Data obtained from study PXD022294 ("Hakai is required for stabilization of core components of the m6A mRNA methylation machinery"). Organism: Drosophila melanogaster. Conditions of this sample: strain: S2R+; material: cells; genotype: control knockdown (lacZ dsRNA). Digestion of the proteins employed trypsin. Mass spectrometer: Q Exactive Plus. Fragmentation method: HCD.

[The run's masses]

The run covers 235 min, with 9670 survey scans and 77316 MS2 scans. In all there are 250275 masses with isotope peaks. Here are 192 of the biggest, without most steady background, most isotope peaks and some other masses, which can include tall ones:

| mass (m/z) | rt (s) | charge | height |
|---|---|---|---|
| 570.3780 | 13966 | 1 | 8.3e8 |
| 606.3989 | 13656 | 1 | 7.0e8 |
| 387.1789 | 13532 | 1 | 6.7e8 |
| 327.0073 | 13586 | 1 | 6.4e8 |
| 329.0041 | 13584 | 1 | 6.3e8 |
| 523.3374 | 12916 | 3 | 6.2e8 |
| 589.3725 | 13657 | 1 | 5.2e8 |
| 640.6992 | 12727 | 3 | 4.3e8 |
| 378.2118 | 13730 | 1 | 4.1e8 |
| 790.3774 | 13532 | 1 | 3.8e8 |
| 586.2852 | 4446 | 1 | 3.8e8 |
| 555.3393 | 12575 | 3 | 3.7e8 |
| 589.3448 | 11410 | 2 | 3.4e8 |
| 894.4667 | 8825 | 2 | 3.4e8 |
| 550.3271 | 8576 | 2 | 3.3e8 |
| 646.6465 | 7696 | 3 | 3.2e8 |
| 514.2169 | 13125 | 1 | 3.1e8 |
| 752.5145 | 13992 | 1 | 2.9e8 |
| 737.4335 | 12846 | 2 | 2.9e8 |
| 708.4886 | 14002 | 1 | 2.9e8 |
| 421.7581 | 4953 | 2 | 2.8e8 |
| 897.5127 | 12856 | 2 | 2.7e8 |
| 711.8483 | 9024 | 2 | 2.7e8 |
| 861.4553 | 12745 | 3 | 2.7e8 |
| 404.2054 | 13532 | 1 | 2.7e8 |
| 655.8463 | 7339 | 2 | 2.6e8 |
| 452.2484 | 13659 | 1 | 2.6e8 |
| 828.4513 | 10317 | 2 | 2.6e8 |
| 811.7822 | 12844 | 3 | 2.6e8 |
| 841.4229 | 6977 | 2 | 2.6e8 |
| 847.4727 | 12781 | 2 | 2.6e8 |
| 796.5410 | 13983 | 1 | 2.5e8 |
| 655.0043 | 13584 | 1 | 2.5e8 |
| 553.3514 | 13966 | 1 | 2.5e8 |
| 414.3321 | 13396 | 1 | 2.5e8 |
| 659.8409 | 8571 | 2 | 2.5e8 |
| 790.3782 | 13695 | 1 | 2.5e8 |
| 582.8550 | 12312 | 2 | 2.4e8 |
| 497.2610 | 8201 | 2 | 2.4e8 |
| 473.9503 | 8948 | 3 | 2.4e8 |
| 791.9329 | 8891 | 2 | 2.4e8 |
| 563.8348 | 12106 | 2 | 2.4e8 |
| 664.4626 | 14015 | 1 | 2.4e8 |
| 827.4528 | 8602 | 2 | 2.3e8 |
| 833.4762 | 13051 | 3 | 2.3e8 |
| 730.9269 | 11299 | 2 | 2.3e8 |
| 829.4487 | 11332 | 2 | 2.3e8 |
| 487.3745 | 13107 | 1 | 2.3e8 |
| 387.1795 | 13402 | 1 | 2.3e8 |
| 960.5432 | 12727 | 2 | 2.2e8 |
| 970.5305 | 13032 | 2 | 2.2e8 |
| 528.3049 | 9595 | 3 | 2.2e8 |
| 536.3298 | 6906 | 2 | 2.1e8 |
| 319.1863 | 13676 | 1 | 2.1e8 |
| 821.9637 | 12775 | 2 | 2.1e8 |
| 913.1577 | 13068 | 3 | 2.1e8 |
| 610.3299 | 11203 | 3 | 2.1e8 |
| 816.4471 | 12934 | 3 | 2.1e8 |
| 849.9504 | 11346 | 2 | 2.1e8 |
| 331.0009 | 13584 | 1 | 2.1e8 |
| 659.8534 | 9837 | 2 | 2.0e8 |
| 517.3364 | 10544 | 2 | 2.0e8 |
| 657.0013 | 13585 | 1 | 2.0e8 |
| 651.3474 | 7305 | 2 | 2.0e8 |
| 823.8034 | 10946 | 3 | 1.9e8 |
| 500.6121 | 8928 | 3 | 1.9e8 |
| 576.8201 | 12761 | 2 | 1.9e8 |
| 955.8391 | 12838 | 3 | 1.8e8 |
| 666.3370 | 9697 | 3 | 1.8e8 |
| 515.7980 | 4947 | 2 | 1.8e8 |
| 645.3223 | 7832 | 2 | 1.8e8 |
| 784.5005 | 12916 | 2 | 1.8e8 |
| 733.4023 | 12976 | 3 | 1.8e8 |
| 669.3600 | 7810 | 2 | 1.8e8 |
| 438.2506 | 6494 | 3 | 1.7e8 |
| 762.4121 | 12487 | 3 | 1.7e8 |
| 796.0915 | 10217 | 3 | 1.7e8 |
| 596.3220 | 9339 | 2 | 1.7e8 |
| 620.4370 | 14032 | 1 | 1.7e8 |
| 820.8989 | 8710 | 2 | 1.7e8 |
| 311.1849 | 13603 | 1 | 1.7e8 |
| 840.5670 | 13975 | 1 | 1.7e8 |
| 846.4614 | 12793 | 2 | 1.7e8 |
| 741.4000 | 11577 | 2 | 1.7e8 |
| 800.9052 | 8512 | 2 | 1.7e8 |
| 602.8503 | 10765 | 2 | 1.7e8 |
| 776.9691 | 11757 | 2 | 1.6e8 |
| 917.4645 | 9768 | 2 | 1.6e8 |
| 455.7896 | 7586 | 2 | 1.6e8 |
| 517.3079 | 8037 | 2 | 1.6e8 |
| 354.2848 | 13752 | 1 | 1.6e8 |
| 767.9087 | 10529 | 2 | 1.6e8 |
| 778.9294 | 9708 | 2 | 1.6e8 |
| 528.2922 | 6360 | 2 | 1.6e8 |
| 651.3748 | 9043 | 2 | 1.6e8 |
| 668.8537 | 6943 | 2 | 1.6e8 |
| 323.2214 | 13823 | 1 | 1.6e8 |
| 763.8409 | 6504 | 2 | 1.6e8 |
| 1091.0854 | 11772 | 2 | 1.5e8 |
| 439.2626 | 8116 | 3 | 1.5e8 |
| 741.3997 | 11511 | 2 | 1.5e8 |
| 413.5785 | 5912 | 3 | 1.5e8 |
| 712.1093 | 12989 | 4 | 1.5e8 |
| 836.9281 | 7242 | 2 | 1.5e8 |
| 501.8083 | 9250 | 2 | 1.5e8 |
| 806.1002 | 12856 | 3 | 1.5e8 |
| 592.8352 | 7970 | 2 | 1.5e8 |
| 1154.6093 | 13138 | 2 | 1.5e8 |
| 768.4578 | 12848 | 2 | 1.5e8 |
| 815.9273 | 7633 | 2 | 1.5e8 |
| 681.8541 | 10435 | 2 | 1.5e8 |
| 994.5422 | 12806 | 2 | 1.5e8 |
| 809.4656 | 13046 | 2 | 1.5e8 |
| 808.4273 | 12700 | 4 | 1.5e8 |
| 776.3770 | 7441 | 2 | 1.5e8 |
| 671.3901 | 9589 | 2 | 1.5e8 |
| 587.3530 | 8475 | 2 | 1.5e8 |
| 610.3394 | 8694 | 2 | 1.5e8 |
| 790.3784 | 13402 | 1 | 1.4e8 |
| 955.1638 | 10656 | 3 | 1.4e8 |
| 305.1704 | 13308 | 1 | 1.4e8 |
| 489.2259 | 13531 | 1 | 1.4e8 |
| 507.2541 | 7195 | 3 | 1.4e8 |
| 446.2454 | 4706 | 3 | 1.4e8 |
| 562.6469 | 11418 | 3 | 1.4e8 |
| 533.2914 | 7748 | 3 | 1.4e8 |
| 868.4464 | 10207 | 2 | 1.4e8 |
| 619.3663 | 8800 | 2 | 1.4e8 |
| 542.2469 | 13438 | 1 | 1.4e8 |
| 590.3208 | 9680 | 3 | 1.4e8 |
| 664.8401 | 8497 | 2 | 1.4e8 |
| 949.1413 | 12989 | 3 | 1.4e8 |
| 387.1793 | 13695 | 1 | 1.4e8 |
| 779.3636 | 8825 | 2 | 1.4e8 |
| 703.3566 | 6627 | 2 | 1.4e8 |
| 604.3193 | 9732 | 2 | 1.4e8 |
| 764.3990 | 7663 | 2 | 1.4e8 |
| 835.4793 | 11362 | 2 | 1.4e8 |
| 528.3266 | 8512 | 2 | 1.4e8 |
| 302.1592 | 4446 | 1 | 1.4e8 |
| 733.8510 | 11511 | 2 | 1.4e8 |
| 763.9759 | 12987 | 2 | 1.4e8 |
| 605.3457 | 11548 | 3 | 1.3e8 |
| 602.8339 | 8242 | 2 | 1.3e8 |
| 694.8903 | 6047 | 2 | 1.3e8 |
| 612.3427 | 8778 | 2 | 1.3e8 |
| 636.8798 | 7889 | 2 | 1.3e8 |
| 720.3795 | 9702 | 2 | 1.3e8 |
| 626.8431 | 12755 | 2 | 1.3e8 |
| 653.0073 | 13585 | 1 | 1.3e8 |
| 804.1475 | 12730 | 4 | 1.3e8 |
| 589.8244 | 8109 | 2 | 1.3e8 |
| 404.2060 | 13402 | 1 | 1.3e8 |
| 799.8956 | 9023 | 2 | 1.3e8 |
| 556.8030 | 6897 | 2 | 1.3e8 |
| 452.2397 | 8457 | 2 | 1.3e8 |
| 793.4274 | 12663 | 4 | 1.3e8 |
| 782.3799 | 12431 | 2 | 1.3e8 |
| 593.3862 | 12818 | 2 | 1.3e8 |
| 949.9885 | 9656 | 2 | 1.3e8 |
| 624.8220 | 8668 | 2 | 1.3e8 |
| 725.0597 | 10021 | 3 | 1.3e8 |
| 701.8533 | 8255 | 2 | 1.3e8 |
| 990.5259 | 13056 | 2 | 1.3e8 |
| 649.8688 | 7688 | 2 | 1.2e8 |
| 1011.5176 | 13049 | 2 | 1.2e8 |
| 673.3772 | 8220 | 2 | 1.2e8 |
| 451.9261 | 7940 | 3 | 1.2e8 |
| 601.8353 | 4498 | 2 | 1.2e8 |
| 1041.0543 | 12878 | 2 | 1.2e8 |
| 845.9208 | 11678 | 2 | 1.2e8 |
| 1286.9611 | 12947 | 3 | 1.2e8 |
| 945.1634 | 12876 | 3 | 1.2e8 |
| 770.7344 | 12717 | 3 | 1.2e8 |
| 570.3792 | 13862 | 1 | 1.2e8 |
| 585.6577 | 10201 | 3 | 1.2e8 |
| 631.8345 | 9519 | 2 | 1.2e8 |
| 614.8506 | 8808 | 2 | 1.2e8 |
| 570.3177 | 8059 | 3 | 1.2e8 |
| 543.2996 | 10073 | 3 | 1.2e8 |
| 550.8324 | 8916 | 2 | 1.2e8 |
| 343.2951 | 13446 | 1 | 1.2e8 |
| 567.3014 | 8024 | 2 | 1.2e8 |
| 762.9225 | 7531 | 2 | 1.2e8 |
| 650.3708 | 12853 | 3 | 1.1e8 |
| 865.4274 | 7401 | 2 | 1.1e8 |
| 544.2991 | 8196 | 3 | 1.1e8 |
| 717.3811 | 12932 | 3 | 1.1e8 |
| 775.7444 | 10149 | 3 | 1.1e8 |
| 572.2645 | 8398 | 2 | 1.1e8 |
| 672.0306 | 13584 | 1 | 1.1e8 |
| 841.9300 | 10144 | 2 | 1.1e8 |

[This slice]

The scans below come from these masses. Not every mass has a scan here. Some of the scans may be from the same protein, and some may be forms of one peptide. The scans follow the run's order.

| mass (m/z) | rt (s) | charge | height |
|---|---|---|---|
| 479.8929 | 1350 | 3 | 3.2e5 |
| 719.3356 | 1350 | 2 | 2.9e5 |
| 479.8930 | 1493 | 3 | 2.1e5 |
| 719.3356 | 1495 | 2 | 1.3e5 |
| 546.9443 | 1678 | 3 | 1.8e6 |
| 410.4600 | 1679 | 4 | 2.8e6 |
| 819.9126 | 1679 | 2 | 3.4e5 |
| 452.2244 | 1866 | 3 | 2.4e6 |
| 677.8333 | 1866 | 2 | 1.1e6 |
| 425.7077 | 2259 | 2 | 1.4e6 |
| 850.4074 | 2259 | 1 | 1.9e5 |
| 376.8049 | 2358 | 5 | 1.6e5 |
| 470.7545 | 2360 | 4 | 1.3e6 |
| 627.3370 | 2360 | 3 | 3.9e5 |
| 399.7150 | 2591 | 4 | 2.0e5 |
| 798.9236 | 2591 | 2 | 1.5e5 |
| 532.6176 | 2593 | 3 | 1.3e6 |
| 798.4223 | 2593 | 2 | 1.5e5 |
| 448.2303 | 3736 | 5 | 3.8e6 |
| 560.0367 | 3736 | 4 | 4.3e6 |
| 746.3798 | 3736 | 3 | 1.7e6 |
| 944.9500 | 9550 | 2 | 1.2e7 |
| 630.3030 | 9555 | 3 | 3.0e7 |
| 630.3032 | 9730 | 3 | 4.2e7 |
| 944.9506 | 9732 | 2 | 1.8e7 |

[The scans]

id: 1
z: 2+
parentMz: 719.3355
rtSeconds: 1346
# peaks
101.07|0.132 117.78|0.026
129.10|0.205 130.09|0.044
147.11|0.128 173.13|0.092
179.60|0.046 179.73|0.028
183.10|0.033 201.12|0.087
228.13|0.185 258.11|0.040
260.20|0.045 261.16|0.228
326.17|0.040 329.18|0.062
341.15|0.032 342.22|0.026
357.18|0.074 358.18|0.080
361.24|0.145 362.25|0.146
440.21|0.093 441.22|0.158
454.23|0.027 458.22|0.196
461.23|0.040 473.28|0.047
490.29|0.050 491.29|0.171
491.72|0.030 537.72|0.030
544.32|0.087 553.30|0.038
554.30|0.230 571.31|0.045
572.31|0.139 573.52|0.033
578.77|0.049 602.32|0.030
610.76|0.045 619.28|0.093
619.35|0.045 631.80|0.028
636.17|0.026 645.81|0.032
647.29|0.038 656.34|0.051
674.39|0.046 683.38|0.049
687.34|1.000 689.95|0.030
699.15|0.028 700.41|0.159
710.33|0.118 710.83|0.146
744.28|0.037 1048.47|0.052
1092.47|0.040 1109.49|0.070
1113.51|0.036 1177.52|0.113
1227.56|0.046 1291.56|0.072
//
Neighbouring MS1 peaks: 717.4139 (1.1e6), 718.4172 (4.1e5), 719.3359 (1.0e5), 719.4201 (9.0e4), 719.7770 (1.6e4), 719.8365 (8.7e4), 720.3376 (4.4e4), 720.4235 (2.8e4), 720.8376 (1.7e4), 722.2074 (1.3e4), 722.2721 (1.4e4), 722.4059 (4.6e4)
Match: SLQESM[Oxidation]REAENK
Confidence: secure, 99%
From: Kinesin heavy chain (Khc, P17210)
What each peak is:
m/z 687.34: p-CH4SO++
m/z 261.16: y2
m/z 129.10: y1-H2O
m/z 458.22: b4
m/z 710.83: p-NH3++
m/z 101.07: imm Q
m/z 147.11: y1
m/z 710.33: p-H2O++
m/z 1177.52: b10
m/z 619.28: y10++
m/z 440.21: b4-H2O
m/z 173.13: a2
m/z 201.12: b2
m/z 1291.56: b11
m/z 1109.49: y9
m/z 329.18: b3
m/z 1048.47: b9
m/z 1227.56: b11-CH4SO
m/z 610.76: y10-NH3++
m/z 130.09: y1-NH3
m/z 1092.47: y9-NH3
m/z 461.23: y4
m/z 1113.51: b10-CH4SO

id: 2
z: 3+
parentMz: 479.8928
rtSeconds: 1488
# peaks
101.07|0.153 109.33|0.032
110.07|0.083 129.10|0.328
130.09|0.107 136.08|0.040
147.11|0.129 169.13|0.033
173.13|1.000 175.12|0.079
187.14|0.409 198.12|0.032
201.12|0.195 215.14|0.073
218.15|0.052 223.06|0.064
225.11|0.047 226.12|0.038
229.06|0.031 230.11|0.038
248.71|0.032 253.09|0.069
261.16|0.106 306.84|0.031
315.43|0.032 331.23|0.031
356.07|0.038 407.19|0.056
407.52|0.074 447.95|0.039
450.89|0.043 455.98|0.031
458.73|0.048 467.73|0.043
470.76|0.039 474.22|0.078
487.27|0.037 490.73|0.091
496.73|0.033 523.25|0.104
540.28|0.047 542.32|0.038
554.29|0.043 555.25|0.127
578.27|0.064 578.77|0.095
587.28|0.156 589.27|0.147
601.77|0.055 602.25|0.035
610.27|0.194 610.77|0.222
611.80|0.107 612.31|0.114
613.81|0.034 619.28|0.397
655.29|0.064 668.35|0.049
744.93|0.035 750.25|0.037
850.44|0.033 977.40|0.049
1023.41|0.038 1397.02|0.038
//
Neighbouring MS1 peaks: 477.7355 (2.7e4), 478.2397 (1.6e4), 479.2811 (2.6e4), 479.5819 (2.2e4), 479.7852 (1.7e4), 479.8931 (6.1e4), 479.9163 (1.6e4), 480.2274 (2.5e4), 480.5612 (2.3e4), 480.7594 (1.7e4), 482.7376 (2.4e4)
Same neutral mass as scan 1, in a different charge state, but 2 min later. The peaks in common include that scan's b2, y1, y2 and y10++.
Match: SLQESM[Oxidation]REAENK
Confidence: probable, 90%
From: Kinesin heavy chain (Khc, P17210)
What each peak is:
m/z 173.13: a2
m/z 619.28: y10++
m/z 129.10: y1-H2O
m/z 610.77: y10-NH3++
m/z 201.12: b2
m/z 610.27: y10-H2O++
m/z 587.28: y10-CH4SO++
m/z 101.07: imm Q
m/z 147.11: y1
m/z 555.25: y9++
m/z 130.09: y1-NH3
m/z 261.16: y2
m/z 523.25: y9-CH4SO++
m/z 490.73: y8++
m/z 474.22: p-NH3+++
m/z 458.73: y8-CH4SO++

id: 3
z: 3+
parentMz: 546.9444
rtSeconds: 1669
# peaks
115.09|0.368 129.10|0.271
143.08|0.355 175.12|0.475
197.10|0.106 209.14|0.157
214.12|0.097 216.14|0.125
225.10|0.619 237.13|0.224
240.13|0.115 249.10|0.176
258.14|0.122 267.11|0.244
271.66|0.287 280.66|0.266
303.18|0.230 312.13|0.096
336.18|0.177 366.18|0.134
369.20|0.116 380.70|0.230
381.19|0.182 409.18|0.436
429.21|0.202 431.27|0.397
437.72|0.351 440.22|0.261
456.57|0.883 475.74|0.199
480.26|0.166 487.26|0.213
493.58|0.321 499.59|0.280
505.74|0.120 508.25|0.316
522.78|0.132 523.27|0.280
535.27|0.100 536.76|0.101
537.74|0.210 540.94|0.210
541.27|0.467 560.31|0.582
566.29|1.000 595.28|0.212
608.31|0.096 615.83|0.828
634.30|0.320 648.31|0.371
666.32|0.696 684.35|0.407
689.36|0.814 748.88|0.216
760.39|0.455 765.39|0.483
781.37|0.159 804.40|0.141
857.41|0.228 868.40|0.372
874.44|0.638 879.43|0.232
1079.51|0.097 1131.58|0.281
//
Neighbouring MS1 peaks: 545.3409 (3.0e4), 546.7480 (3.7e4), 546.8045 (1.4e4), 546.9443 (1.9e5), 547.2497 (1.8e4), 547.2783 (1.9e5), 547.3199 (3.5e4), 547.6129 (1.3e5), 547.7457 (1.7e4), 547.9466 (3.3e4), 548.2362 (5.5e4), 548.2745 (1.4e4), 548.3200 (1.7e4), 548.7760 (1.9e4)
Match: AAEHVSAVNAEEKQR
Confidence: secure, 99%
From: Kinesin heavy chain (Khc, P17210)
What each peak is:
m/z 566.29: y10++
m/z 456.57: y12+++
m/z 615.83: y11++
m/z 689.36: y5
m/z 666.32: b7
m/z 874.44: y7
m/z 560.31: y4
m/z 765.39: b8
m/z 175.12: y1
m/z 541.27: p-NH3+++
m/z 760.39: y6
m/z 409.18: b4
m/z 684.35: y12++
m/z 431.27: y3
m/z 648.31: b7-H2O
m/z 115.09: a2
m/z 143.08: b2
m/z 437.72: y7++
m/z 508.25: b5
m/z 271.66: y4-H2O++
m/z 1131.58: y10
m/z 523.27: y14+++
m/z 499.59: y13+++
m/z 280.66: y4++
m/z 440.22: b9++
m/z 267.11: EH internal
m/z 879.43: b9
m/z 303.18: y2
m/z 380.70: y6++
m/z 857.41: y7-NH3
m/z 237.13: HV internal
m/z 748.88: y13++
m/z 487.26: y8++
m/z 595.28: b6
m/z 540.94: p-H2O+++
m/z 429.21: y7-NH3++
m/z 475.74: b10++
m/z 381.19: a4
m/z 336.18: y5-H2O++
m/z 249.10: EH-H2O internal
m/z 480.26: a5
m/z 209.14: HV-CO internal
m/z 366.18: EHV internal
m/z 522.78: y9++
m/z 216.14: y3++
m/z 258.14: EK internal
m/z 240.13: EK-H2O internal
m/z 1079.51: b11
m/z 214.12: VN internal

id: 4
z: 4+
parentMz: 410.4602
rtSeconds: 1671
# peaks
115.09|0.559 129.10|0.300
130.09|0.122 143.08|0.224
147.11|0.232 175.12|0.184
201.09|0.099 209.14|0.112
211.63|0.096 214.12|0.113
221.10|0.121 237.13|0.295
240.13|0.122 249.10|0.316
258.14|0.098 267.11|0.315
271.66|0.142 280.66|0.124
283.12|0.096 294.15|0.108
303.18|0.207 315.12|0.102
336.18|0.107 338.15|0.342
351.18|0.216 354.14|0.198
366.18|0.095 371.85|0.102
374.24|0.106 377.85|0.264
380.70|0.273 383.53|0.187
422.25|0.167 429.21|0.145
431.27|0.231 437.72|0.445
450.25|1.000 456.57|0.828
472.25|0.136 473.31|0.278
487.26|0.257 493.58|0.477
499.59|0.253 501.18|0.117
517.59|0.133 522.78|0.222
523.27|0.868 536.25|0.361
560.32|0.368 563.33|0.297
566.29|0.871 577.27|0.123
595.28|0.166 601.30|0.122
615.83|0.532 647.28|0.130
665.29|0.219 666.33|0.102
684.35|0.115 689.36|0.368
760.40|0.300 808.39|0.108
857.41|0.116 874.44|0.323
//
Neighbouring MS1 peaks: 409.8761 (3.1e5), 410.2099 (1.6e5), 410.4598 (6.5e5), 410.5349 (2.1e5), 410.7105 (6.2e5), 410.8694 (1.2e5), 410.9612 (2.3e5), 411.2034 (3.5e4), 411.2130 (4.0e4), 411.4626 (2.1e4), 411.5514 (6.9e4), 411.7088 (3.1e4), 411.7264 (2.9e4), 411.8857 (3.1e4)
Same neutral mass as scan 3, in a different charge state and at about the same time. Recurring here: scan 3's y8++, y9++, y10++, y11++, y12++, y12+++, y13+++ and y14+++.
Match: AAEHVSAVNAEEKQR
Confidence: secure, 99%
From: Kinesin heavy chain (Khc, P17210)
What each peak is:
m/z 566.29: y10++
m/z 523.27: y14+++
m/z 456.57: y12+++
m/z 115.09: a2
m/z 615.83: y11++
m/z 437.72: y7++
m/z 689.36: y5
m/z 560.32: y4
m/z 338.15: AEH internal
m/z 874.44: y7
m/z 249.10: EH-H2O internal
m/z 267.11: EH internal
m/z 760.40: y6
m/z 380.70: y6++
m/z 487.26: y8++
m/z 499.59: y13+++
m/z 431.27: y3
m/z 143.08: b2
m/z 522.78: y9++
m/z 303.18: y2
m/z 175.12: y1
m/z 595.28: b6
m/z 429.21: y7-NH3++
m/z 271.66: y4-H2O++
m/z 280.66: y4++
m/z 577.27: b6-H2O
m/z 240.13: EK-H2O internal
m/z 857.41: y7-NH3
m/z 684.35: y12++
m/z 214.12: VN internal
m/z 336.18: y5-H2O++
m/z 666.33: b7
m/z 201.09: AE internal
m/z 258.14: EK internal
m/z 366.18: EHV internal
Likely interfering peptide: VHGGVLENQM[Oxidation]K/3 at m/z 409.88, with y1 147.11, b2 237.13, y2 294.15, b4 351.18, b5 450.25, y4 536.25, b6 563.33, y5 665.29

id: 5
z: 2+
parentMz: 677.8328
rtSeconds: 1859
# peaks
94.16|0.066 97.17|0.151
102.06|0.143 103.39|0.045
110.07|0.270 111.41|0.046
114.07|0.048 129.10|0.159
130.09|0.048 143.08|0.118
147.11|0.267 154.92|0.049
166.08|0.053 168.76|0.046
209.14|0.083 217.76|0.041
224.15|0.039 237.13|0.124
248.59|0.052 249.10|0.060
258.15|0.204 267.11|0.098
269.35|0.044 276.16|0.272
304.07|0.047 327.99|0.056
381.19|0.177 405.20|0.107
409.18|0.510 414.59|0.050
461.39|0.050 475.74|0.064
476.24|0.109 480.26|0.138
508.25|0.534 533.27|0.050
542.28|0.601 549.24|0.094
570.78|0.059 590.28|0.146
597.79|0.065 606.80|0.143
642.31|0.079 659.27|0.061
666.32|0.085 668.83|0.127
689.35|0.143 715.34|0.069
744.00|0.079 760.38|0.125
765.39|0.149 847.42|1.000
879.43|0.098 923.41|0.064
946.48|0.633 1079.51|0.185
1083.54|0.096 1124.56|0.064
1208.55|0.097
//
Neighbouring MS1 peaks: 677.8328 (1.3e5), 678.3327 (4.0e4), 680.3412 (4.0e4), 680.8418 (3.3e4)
Compared with scan 3, this peptide measures about 284.16 Da lighter. Recurring here: scan 3's b2, b4, b5, b7, b8, b9, b10++ and b11. Shifted by that mass: scan 3's y3 to 147.11 (y1 here), y4 to 276.16 (y2 here), y5 to 405.20 (y3 here), y6 to 476.24 (y4 here), y7 to 590.28 (y5 here).
Match: AAEHVSAVNAEEK
Confidence: secure, 99%
From: Kinesin heavy chain (Khc, P17210)
What each peak is:
m/z 847.42: y8
m/z 946.48: y9
m/z 542.28: y10++
m/z 508.25: b5
m/z 409.18: b4
m/z 276.16: y2
m/z 110.07: imm H
m/z 147.11: y1
m/z 258.15: y2-H2O
m/z 1079.51: b11
m/z 381.19: a4
m/z 129.10: y1-H2O
m/z 765.39: b8
m/z 590.28: y5
m/z 102.06: imm E
m/z 606.80: y11++
m/z 689.35: y6
m/z 480.26: a5
m/z 668.83: p-H2O++
m/z 760.38: y7
m/z 237.13: HV internal
m/z 143.08: b2
m/z 476.24: y4
m/z 405.20: y3
m/z 267.11: EH internal
m/z 879.43: b9
m/z 1208.55: b12
m/z 1083.54: y10
m/z 666.32: b7
m/z 209.14: HV-CO internal
m/z 642.31: y12++
m/z 597.79: y11-H2O++
m/z 475.74: b10++
m/z 249.10: EH-H2O internal
m/z 533.27: y10-H2O++
m/z 130.09: y1-NH3

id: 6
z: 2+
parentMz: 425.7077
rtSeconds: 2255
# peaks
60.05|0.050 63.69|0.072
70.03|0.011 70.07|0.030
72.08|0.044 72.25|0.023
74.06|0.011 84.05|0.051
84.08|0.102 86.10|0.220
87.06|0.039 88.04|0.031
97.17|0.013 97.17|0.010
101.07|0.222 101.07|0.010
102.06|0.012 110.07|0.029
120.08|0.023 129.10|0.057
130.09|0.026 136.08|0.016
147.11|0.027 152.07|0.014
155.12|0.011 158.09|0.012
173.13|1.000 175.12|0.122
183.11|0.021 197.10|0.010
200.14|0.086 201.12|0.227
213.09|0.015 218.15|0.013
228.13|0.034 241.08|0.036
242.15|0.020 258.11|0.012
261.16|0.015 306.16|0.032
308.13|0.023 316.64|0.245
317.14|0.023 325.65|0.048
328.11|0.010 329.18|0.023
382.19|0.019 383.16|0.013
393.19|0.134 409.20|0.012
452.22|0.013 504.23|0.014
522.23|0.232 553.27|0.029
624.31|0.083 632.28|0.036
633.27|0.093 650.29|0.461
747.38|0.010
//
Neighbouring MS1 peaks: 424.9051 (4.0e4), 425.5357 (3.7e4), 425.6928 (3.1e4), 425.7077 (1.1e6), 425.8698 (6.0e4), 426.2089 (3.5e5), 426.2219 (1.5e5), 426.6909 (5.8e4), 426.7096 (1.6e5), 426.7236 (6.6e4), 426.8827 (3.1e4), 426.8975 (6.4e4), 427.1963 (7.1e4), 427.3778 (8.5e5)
Against scan 1, the neutral mass is about 587.26 Da lighter. Recurring here: that scan's b2 and b3. Shifted by that mass, divided by the ion's charge: scan 1's y9 to 522.23 (y4 here), y10++ to 325.65 (y5++ here).
Match: SLQESMR
Confidence: secure, 99%
From: Kinesin heavy chain (Khc, P17210)
What each peak is:
m/z 173.13: a2
m/z 650.29: y5
m/z 316.64: y5-H2O++
m/z 522.23: y4
m/z 201.12: b2
m/z 101.07: imm Q
m/z 86.10: imm L/I
m/z 393.19: y3
m/z 175.12: y1
m/z 633.27: y5-NH3
m/z 84.05: imm E-H2O
m/z 60.05: a1
m/z 325.65: y5++
m/z 632.28: y5-H2O
m/z 306.16: y2
m/z 317.14: y5-NH3++
m/z 329.18: b3
m/z 183.11: b2-H2O
m/z 242.15: LQ internal
m/z 382.19: y6++
m/z 504.23: y4-H2O
m/z 102.06: imm E
m/z 258.11: QE internal
m/z 158.09: y1-NH3

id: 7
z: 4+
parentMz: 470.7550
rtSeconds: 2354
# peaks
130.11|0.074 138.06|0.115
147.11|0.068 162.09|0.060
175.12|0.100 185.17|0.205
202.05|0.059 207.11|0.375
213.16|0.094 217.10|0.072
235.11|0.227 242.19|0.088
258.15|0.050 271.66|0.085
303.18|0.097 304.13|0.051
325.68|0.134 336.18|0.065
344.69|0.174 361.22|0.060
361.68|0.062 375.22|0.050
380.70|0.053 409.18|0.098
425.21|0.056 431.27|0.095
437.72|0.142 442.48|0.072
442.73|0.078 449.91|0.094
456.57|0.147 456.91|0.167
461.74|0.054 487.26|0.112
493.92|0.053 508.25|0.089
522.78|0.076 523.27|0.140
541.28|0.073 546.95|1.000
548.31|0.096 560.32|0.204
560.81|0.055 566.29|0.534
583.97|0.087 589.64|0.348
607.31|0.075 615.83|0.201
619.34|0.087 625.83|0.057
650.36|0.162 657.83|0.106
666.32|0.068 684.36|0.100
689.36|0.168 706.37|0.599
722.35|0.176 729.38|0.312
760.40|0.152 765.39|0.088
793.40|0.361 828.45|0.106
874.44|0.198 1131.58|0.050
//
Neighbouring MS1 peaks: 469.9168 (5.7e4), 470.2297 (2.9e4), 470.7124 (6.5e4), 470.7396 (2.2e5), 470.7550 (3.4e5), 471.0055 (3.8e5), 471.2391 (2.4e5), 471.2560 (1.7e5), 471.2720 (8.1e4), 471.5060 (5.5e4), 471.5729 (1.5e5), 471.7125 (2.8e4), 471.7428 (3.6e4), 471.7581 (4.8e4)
Compared with scan 4, the neutral mass is about 241.18 Da heavier. Recurring here: that scan's y7++, y8++, y9++, y10++, y11++, y12++, y12+++ and y14+++.
Match: LKAAEHVSAVNAEEKQR
Confidence: secure, 99%
From: Kinesin heavy chain (Khc, P17210)
What each peak is:
m/z 546.95: y15+++
m/z 566.29: y10++
m/z 589.64: y16+++
m/z 560.32: y4
m/z 615.83: y11++
m/z 874.44: y7
m/z 689.36: y5
m/z 456.91: y12+++ M+1
m/z 650.36: b6
m/z 760.40: y6
m/z 456.57: y12+++
m/z 437.72: y7++
m/z 523.27: y14+++
m/z 325.68: b6++
m/z 487.26: y8++
m/z 684.36: y12++
m/z 175.12: y1
m/z 409.18: AAEH internal
m/z 303.18: y2
m/z 431.27: y3
m/z 242.19: b2
m/z 271.66: y4-H2O++
m/z 442.73: y16++++ M+1
m/z 522.78: y9++
m/z 442.48: y16++++
m/z 336.18: y5-H2O++
m/z 560.81: b11++
m/z 380.70: y6++
m/z 375.22: b7++
m/z 1131.58: y10
m/z 258.15: EK internal

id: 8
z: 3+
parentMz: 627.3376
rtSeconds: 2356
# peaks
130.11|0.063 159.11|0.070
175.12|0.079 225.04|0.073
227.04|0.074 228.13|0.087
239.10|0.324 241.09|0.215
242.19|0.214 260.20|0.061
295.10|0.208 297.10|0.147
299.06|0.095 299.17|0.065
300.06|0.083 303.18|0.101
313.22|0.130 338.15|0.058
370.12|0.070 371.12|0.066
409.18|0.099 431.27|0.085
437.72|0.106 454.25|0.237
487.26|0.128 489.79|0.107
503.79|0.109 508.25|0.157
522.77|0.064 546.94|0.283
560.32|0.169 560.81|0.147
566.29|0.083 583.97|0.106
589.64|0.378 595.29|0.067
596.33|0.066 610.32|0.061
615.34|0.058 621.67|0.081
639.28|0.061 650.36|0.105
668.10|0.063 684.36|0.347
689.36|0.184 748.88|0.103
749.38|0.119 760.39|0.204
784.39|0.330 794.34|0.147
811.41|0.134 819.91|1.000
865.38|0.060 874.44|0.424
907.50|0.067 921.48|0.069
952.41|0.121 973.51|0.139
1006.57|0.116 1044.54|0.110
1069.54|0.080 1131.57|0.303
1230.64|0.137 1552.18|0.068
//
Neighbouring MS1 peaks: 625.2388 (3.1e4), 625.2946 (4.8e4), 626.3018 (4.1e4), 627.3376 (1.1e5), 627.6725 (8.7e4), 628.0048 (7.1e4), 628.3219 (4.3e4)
The same neutral mass as scan 7, in a different charge state and at about the same time. Recurring here: scan 7's y7++, y8++, y9++, y10, y10++, y12++, y15+++ and y16+++.
Match: LKAAEHVSAVNAEEKQR
Confidence: secure, 99%
From: Kinesin heavy chain (Khc, P17210)
What each peak is:
m/z 819.91: y15++
m/z 874.44: y7
m/z 589.64: y16+++
m/z 684.36: y12++
m/z 784.39: y14++
m/z 1131.57: y10
m/z 546.94: y15+++
m/z 454.25: b9++
m/z 242.19: b2
m/z 760.39: y6
m/z 689.36: y5
m/z 560.32: y4
m/z 560.81: b11++
m/z 973.51: y8
m/z 1230.64: y11
m/z 811.41: y15-NH3++
m/z 313.22: b3
m/z 487.26: y8++
m/z 749.38: y13++ M+1
m/z 1006.57: b10
m/z 1044.54: y9
m/z 503.79: b10++
m/z 437.72: y7++
m/z 650.36: b6
m/z 748.88: y13++
m/z 303.18: y2
m/z 409.18: AAEH internal
m/z 431.27: y3
m/z 566.29: y10++
m/z 621.67: p-NH3+++
m/z 175.12: y1
m/z 907.50: b9
m/z 596.33: b12++
m/z 522.77: y9++
m/z 338.15: AEH internal

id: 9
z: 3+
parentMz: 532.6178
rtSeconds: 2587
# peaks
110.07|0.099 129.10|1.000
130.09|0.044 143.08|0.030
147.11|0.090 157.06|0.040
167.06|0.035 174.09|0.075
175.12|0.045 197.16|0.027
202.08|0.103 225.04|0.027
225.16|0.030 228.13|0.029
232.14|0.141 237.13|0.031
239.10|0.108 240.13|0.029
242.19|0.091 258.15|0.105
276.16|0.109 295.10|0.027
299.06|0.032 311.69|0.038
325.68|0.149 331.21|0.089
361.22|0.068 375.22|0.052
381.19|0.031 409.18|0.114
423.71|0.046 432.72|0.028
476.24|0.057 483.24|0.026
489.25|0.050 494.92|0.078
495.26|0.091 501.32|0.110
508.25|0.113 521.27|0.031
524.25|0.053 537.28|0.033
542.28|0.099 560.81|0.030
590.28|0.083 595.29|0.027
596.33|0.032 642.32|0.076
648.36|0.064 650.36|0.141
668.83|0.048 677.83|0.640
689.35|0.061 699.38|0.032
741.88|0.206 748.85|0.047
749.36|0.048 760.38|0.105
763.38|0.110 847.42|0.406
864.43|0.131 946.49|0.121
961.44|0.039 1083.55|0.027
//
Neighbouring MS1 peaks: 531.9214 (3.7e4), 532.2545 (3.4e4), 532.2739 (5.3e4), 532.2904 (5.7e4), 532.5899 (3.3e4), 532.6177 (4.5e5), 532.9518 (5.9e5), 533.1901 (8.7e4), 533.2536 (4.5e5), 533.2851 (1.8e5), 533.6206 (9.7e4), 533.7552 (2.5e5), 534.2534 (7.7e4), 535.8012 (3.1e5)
Compared with scan 5, the neutral mass is about 241.18 Da heavier. Shared peaks include that scan's y5, y6, y7, y8, y9, y10, y10++ and y12++. Shifted by that mass, divided by the ion's charge: scan 5's b4 to 650.36 (b6 here), b10++ to 596.33 (b12++ here).
Match: LKAAEHVSAVNAEEK
Confidence: secure, 99%
From: Kinesin heavy chain (Khc, P17210)
What each peak is:
m/z 129.10: y1-H2O
m/z 677.83: y13++
m/z 847.42: y8
m/z 741.88: y14++
m/z 325.68: b6++
m/z 650.36: b6
m/z 946.49: y9
m/z 409.18: AAEH internal
m/z 276.16: y2
m/z 258.15: y2-H2O
m/z 760.38: y7
m/z 110.07: imm H
m/z 542.28: y10++
m/z 242.19: b2
m/z 495.26: y14+++ M+1
m/z 147.11: y1
m/z 590.28: y5
m/z 494.92: y14+++
m/z 642.32: y12++
m/z 689.35: y6
m/z 476.24: y4
m/z 375.22: b7++
m/z 668.83: y13-H2O++
m/z 130.09: y1-NH3
m/z 596.33: b12++
m/z 237.13: HV internal
m/z 225.16: b2-NH3
m/z 143.08: AA internal
m/z 560.81: b11++
m/z 1083.55: y10
Likely interfering peptide: NSTDM[Oxidation]GLVGR/2 at m/z 533.25, with y1 175.12, b2 202.08, y2 232.14, y3 331.21, y5 501.32, y7 763.38, y8 864.43

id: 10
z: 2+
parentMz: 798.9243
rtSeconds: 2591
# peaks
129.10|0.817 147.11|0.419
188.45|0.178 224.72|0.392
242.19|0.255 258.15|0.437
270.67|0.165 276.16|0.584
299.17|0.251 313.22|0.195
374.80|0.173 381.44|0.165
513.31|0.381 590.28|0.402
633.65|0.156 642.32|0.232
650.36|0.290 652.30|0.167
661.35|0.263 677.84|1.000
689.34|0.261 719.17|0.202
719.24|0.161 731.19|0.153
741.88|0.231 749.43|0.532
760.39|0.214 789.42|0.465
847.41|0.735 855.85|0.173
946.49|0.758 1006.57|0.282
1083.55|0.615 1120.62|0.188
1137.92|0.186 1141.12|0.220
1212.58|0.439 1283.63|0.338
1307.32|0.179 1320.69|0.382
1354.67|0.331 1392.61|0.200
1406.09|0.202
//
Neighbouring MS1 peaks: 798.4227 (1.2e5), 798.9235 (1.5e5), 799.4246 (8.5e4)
Match: LKAAEHVSAVNAEEK at M+1
Confidence: secure, 99%
From: Kinesin heavy chain (Khc, P17210)
What each peak is:
m/z 677.84: y13++
m/z 129.10: y1-H2O
m/z 946.49: y9
m/z 847.41: y8
m/z 1083.55: y10
m/z 276.16: y2
m/z 749.43: b7
m/z 789.42: p-H2O++
m/z 1212.58: y11
m/z 258.15: y2-H2O
m/z 147.11: y1
m/z 590.28: y5
m/z 1320.69: b13
m/z 513.31: b5
m/z 1283.63: y12
m/z 1354.67: y13
m/z 650.36: b6
m/z 1006.57: b10
m/z 689.34: y6
m/z 242.19: b2
m/z 642.32: y12++
m/z 741.88: y14++
m/z 760.39: y7
m/z 313.22: b3
m/z 1120.62: b11

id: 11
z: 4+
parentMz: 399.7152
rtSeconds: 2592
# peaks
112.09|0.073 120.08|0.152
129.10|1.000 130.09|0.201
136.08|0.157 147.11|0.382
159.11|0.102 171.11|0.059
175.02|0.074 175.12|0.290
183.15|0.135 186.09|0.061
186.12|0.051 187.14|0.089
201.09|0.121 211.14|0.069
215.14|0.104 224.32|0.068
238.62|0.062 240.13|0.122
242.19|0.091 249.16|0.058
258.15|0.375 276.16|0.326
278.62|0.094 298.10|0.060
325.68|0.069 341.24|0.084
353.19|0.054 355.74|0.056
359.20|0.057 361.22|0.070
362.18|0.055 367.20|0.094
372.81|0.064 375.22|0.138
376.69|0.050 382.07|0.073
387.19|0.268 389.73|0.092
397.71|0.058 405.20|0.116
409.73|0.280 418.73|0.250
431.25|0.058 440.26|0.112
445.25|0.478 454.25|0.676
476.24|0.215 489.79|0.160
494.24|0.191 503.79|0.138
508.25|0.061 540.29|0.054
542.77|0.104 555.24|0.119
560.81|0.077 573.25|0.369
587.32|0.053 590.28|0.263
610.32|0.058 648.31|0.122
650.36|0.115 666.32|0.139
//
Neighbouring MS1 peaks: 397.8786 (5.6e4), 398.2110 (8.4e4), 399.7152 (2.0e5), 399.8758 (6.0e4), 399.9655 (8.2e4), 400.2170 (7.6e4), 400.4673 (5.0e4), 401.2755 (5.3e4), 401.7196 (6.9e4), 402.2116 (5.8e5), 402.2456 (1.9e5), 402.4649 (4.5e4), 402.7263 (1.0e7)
Same neutral mass as scan 9, in a different charge state and at about the same time. Shared peaks include scan 9's b6, b6++, b7++, b11++, y1, y2, y4 and y5.
Match: LKAAEHVSAVNAEEK
Confidence: secure, 99%
From: Kinesin heavy chain (Khc, P17210)
What each peak is:
m/z 129.10: y1-H2O
m/z 454.25: b9++
m/z 445.25: b9-H2O++
m/z 147.11: y1
m/z 258.15: y2-H2O
m/z 573.25: y5-NH3
m/z 276.16: y2
m/z 409.73: b8-H2O++
m/z 387.19: y3-H2O
m/z 590.28: y5
m/z 418.73: b8++
m/z 476.24: y4
m/z 130.09: y1-NH3
m/z 503.79: b10++
m/z 375.22: b7++
m/z 201.09: AE internal
m/z 405.20: y3
m/z 650.36: b6
m/z 242.19: b2
m/z 560.81: b11++
m/z 325.68: b6++
m/z 238.62: y4++
m/z 186.09: NA internal
m/z 171.11: AV internal
m/z 587.32: b12-H2O++

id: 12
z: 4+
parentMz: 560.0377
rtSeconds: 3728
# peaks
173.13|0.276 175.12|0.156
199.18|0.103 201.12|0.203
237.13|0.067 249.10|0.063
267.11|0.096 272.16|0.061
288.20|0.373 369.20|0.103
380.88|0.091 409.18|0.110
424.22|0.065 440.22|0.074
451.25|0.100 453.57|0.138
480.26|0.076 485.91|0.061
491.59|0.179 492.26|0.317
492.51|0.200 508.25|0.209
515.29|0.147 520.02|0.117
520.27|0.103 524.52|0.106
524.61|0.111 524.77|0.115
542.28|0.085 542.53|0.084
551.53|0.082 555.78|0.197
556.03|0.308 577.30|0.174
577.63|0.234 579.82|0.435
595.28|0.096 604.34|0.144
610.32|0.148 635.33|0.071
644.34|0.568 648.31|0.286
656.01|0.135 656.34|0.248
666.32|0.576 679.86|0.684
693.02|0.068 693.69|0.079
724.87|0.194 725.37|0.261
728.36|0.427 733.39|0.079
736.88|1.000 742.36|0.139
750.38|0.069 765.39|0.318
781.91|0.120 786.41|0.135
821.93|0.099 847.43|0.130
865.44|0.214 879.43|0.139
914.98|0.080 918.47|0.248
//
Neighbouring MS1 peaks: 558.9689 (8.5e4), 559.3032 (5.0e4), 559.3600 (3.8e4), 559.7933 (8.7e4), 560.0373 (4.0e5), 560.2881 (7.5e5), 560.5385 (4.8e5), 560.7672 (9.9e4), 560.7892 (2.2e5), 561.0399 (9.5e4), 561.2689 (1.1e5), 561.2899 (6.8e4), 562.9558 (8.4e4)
Against scan 4, the neutral mass is about 598.31 Da heavier. The peaks in common include scan 4's b6, b7 and y1. Shifted by that mass, divided by the ion's charge: that scan's y4++ to 579.82 (y9++ here), y6++ to 679.86 (y11++ here), y7++ to 736.88 (y12++ here), y8++ to 786.41 (y13++ here), y9++ to 821.93 (y14++ here).
Match: AAEHVSAVNAEEKQRAEELR
Confidence: secure, 99%
From: Kinesin heavy chain (Khc, P17210)
What each peak is:
m/z 736.88: y12++
m/z 679.86: y11++
m/z 666.32: b7
m/z 644.34: y10++
m/z 579.82: y9++
m/z 728.36: y12-NH3++
m/z 288.20: y2
m/z 765.39: b8
m/z 492.26: y17++++
m/z 556.03: p-NH3++++ M+1
m/z 648.31: b7-H2O
m/z 656.34: y17+++ M+1
m/z 577.63: y15+++ M+1
m/z 865.44: y15++
m/z 508.25: b5
m/z 492.51: y17++++ M+1
m/z 555.78: p-NH3++++
m/z 491.59: y12+++
m/z 577.30: y15+++
m/z 175.12: y1
m/z 610.32: y16+++
m/z 515.29: y8++
m/z 879.43: b9
m/z 453.57: y11+++
m/z 786.41: y13++
m/z 656.01: y17+++
m/z 524.77: y18++++ M+1
m/z 524.61: y13+++
m/z 409.18: b4
m/z 524.52: y18++++
m/z 451.25: y7++
m/z 821.93: y14++
m/z 595.28: b6
m/z 267.11: EH internal
m/z 542.28: y19++++
m/z 542.53: y19++++ M+1
m/z 914.98: y16++
m/z 480.26: a5
m/z 440.22: b9++
m/z 635.33: y10-H2O++
m/z 237.13: HV internal
m/z 249.10: EH-H2O internal

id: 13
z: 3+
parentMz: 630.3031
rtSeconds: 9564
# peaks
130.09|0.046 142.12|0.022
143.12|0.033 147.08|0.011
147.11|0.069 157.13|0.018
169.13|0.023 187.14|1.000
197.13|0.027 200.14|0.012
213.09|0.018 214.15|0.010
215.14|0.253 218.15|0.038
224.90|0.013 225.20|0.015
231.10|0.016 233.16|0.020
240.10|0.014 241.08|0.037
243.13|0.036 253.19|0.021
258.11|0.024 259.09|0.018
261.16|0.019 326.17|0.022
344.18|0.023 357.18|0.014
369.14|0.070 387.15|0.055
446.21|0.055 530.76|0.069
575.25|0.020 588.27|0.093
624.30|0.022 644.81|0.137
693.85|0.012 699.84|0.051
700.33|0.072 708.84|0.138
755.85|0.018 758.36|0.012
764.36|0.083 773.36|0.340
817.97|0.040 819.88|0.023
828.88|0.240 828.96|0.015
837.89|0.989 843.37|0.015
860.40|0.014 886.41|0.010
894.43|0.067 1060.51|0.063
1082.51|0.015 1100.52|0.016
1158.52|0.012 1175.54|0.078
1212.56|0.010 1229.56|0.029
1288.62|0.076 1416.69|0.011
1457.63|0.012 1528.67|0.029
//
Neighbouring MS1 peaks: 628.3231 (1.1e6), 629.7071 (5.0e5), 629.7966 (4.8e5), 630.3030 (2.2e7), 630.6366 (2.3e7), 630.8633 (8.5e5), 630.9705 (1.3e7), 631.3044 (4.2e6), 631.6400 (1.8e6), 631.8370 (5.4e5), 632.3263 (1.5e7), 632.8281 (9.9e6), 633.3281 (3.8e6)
Match: TLEEQIDSLREEC[Nethylmaleimide]AK
Confidence: secure, 99%
From: Kinesin heavy chain (Khc, P17210)
What each peak is:
m/z 187.14: a2
m/z 837.89: y13++
m/z 773.36: y12++
m/z 215.14: b2
m/z 828.88: y13-H2O++
m/z 708.84: y11++
m/z 644.81: y10++
m/z 588.27: y9++
m/z 764.36: y12-H2O++
m/z 1175.54: y9
m/z 1288.62: y10
m/z 700.33: y11-NH3++
m/z 369.14: EEQ-H2O internal
m/z 530.76: y8++
m/z 147.11: y1
m/z 894.43: y14++
m/z 1060.51: y8
m/z 387.15: EEQ internal
m/z 446.21: y3
m/z 699.84: y11-H2O++
m/z 130.09: y1-NH3
m/z 218.15: y2
m/z 241.08: EE-H2O internal
m/z 243.13: LE internal
m/z 197.13: b2-H2O
m/z 258.11: EQ internal
m/z 344.18: b3
m/z 326.17: b3-H2O
m/z 624.30: p-H2O+++
m/z 575.25: y4
m/z 259.09: EE internal
m/z 231.10: EE-CO internal
m/z 843.37: y6-NH3
m/z 860.40: y6
m/z 240.10: EQ-H2O internal
m/z 357.18: QID internal
m/z 1158.52: y9-NH3
m/z 200.14: y2-H2O

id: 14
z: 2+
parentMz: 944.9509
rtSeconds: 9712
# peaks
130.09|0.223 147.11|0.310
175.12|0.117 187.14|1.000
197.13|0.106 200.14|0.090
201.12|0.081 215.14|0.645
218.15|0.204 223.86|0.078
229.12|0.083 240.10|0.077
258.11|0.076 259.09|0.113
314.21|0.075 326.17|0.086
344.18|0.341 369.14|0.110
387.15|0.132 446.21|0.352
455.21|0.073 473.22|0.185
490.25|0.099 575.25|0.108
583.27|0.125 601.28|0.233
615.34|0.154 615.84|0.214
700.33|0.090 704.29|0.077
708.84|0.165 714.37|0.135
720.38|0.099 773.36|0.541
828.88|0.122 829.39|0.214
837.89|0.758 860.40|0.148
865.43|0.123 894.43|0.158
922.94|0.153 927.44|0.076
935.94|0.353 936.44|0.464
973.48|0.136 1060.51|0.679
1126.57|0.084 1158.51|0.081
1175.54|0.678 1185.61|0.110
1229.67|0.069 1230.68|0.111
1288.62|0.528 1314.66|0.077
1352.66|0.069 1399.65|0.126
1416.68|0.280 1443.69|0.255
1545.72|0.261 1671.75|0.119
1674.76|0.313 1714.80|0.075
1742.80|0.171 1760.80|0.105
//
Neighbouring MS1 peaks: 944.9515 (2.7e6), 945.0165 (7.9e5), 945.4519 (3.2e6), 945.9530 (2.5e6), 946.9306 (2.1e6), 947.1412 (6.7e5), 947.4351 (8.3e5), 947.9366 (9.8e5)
Same neutral mass as scan 13, in a different charge state, but 2 min later. Recurring here: scan 13's y6, y8, y9, y10, y11++, y12++, y13++ and y14++.
Match: TLEEQIDSLREEC[Nethylmaleimide]AK
Confidence: secure, 99%
From: Kinesin heavy chain (Khc, P17210)
What each peak is:
m/z 187.14: a2
m/z 837.89: y13++
m/z 1060.51: y8
m/z 1175.54: y9
m/z 215.14: b2
m/z 773.36: y12++
m/z 1288.62: y10
m/z 936.44: p-NH3++
m/z 935.94: p-H2O++
m/z 446.21: y3
m/z 344.18: b3
m/z 1674.76: y13
m/z 147.11: y1
m/z 1416.68: y11
m/z 1545.72: y12
m/z 1443.69: b12
m/z 601.28: b5
m/z 130.09: y1-NH3
m/z 829.39: b7
m/z 218.15: y2
m/z 473.22: b4
m/z 1742.80: b14
m/z 708.84: y11++
m/z 894.43: y14++
m/z 860.40: y6
m/z 973.48: y7
m/z 714.37: b6
m/z 387.15: EEQ internal
m/z 1399.65: y11-NH3
m/z 583.27: b5-H2O
m/z 828.88: y13-H2O++
m/z 1671.75: b13
m/z 259.09: EE internal
m/z 369.14: EEQ-H2O internal
m/z 1185.61: b10
m/z 575.25: y4
m/z 197.13: b2-H2O
m/z 700.33: y11-NH3++
m/z 200.14: y2-H2O
m/z 326.17: b3-H2O
m/z 229.12: ID internal
m/z 1158.51: y9-NH3
m/z 201.12: y2-NH3
m/z 1314.66: b11
m/z 704.29: y5
m/z 240.10: EQ-H2O internal
m/z 258.11: EQ internal
m/z 1714.80: a14
m/z 455.21: b4-H2O

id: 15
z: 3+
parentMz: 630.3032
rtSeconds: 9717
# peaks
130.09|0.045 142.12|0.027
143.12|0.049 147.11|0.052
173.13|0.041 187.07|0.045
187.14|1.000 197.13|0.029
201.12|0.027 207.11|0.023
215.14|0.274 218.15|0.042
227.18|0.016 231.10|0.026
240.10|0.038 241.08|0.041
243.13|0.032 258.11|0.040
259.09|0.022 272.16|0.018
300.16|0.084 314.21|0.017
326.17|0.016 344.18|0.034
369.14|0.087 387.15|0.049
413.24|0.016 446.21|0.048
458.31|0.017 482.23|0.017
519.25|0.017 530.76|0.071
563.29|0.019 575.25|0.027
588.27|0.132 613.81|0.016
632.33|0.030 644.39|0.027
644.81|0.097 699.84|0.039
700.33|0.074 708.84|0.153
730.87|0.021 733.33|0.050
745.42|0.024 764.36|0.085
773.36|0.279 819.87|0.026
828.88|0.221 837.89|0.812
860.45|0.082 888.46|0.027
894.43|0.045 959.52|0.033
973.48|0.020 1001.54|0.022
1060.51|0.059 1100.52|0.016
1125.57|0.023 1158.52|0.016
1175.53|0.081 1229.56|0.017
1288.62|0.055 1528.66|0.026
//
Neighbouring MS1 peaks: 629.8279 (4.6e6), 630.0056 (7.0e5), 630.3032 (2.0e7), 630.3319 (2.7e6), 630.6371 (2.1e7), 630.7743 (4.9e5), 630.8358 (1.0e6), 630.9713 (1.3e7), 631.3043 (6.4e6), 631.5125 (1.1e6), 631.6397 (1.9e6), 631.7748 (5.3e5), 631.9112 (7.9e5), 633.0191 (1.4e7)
Same precursor as scan 13, but 3 min later. Recurring here: scan 13's y9, y9++, y10, y10++, y11++, y12++, y13++ and y14++.
Match: TLEEQIDSLREEC[Nethylmaleimide]AK
Confidence: secure, 99%
From: Kinesin heavy chain (Khc, P17210)
What each peak is:
m/z 187.14: a2
m/z 837.89: y13++
m/z 773.36: y12++
m/z 215.14: b2
m/z 828.88: y13-H2O++
m/z 708.84: y11++
m/z 588.27: y9++
m/z 644.81: y10++
m/z 369.14: EEQ-H2O internal
m/z 764.36: y12-H2O++
m/z 1175.53: y9
m/z 700.33: y11-NH3++
m/z 530.76: y8++
m/z 1060.51: y8
m/z 1288.62: y10
m/z 147.11: y1
m/z 387.15: EEQ internal
m/z 446.21: y3
m/z 894.43: y14++
m/z 130.09: y1-NH3
m/z 218.15: y2
m/z 241.08: EE-H2O internal
m/z 258.11: EQ internal
m/z 699.84: y11-H2O++
m/z 240.10: EQ-H2O internal
m/z 344.18: b3
m/z 243.13: LE internal
m/z 197.13: b2-H2O
m/z 201.12: y2-NH3
m/z 575.25: y4
m/z 231.10: EE-CO internal
m/z 259.09: EE internal
m/z 973.48: y7
m/z 326.17: b3-H2O
m/z 1158.52: y9-NH3
Likely interfering peptide: DALVDIIESQR/2 at m/z 629.84, with b2 187.07, b3 300.16, y4 519.25, y5 632.33, y6 745.42, y7 860.45, y8 959.52

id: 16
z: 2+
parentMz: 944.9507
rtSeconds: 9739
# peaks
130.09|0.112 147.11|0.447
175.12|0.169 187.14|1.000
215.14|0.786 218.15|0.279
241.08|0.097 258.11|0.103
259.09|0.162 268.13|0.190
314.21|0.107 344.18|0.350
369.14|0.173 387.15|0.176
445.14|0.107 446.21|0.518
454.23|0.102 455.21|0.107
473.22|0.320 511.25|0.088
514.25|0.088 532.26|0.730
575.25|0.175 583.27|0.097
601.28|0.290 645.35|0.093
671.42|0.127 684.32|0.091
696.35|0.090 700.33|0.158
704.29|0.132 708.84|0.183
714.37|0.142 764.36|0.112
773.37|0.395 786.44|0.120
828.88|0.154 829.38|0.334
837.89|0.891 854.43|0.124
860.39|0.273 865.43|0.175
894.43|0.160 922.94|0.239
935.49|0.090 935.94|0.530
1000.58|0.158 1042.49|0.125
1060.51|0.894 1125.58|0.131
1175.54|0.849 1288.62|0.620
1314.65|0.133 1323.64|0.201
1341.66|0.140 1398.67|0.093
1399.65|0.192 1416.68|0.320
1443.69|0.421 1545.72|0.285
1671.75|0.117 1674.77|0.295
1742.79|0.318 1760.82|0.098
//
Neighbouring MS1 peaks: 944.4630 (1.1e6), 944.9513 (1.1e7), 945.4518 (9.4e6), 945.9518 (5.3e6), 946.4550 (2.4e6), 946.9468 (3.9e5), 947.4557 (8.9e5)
The same precursor as scan 14 and at about the same time. Shared peaks include that scan's y10, y11, y11++, y12, y12++, y13, y13++ and y14++.
Match: TLEEQIDSLREEC[Nethylmaleimide]AK
Confidence: secure, 99%
From: Kinesin heavy chain (Khc, P17210)
What each peak is:
m/z 187.14: a2
m/z 1060.51: y8
m/z 837.89: y13++
m/z 1175.54: y9
m/z 215.14: b2
m/z 1288.62: y10
m/z 935.94: p-H2O++
m/z 446.21: y3
m/z 147.11: y1
m/z 1443.69: b12
m/z 773.37: y12++
m/z 344.18: b3
m/z 473.22: b4
m/z 1416.68: y11
m/z 1742.79: b14
m/z 1674.77: y13
m/z 601.28: b5
m/z 1545.72: y12
m/z 218.15: y2
m/z 860.39: y6
m/z 1399.65: y11-NH3
m/z 708.84: y11++
m/z 387.15: EEQ internal
m/z 575.25: y4
m/z 369.14: EEQ-H2O internal
m/z 259.09: EE internal
m/z 894.43: y14++
m/z 700.33: y11-NH3++
m/z 828.88: y13-H2O++
m/z 714.37: b6
m/z 1314.65: b11
m/z 704.29: y5
m/z 1042.49: y8-H2O
m/z 1671.75: b13
m/z 764.36: y12-H2O++
m/z 130.09: y1-NH3
m/z 455.21: b4-H2O
m/z 258.11: EQ internal
m/z 583.27: b5-H2O
m/z 241.08: EE-H2O internal
m/z 1398.67: y11-H2O
m/z 696.35: b6-H2O

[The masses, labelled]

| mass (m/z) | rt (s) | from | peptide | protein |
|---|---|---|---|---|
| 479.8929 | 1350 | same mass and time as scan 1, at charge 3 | SLQESM[Oxidation]REAENK | Khc |
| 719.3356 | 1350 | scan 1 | SLQESM[Oxidation]REAENK | Khc |
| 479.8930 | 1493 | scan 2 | SLQESM[Oxidation]REAENK | Khc |
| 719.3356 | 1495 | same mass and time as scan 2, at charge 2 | SLQESM[Oxidation]REAENK | Khc |
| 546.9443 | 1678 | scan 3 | AAEHVSAVNAEEKQR | Khc |
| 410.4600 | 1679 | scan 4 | AAEHVSAVNAEEKQR | Khc |
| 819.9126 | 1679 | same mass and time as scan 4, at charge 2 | AAEHVSAVNAEEKQR | Khc |
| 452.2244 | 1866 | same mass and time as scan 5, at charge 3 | AAEHVSAVNAEEK | Khc |
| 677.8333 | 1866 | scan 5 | AAEHVSAVNAEEK | Khc |
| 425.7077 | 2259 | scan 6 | SLQESMR | Khc |
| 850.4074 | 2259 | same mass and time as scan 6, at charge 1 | SLQESMR | Khc |
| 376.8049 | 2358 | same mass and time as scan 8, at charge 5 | LKAAEHVSAVNAEEKQR | Khc |
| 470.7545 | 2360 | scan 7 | LKAAEHVSAVNAEEKQR | Khc |
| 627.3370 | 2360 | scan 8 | LKAAEHVSAVNAEEKQR | Khc |
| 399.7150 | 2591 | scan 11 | LKAAEHVSAVNAEEK | Khc |
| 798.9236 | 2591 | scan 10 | LKAAEHVSAVNAEEK at M+1 | Khc |
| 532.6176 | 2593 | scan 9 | LKAAEHVSAVNAEEK | Khc |
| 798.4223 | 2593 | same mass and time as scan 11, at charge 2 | LKAAEHVSAVNAEEK | Khc |
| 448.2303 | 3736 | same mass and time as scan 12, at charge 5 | AAEHVSAVNAEEKQRAEELR | Khc |
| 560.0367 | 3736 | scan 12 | AAEHVSAVNAEEKQRAEELR | Khc |
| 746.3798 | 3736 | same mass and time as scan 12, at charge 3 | AAEHVSAVNAEEKQRAEELR | Khc |
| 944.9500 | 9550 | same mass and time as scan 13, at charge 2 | TLEEQIDSLREEC[Nethylmaleimide]AK | Khc |
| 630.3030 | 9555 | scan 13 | TLEEQIDSLREEC[Nethylmaleimide]AK | Khc |
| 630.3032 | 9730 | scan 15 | TLEEQIDSLREEC[Nethylmaleimide]AK | Khc |
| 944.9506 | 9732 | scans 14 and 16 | TLEEQIDSLREEC[Nethylmaleimide]AK | Khc |

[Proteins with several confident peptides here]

- Scans 1, 2, 3, 4, 5, 6, 7, 8, 9, 10, 11, 12, 13, 14, 15 and 16: 8 peptides of Kinesin heavy chain (Khc, P17210). These scans cover residues 669-680 and 683-719 of its 975 residues.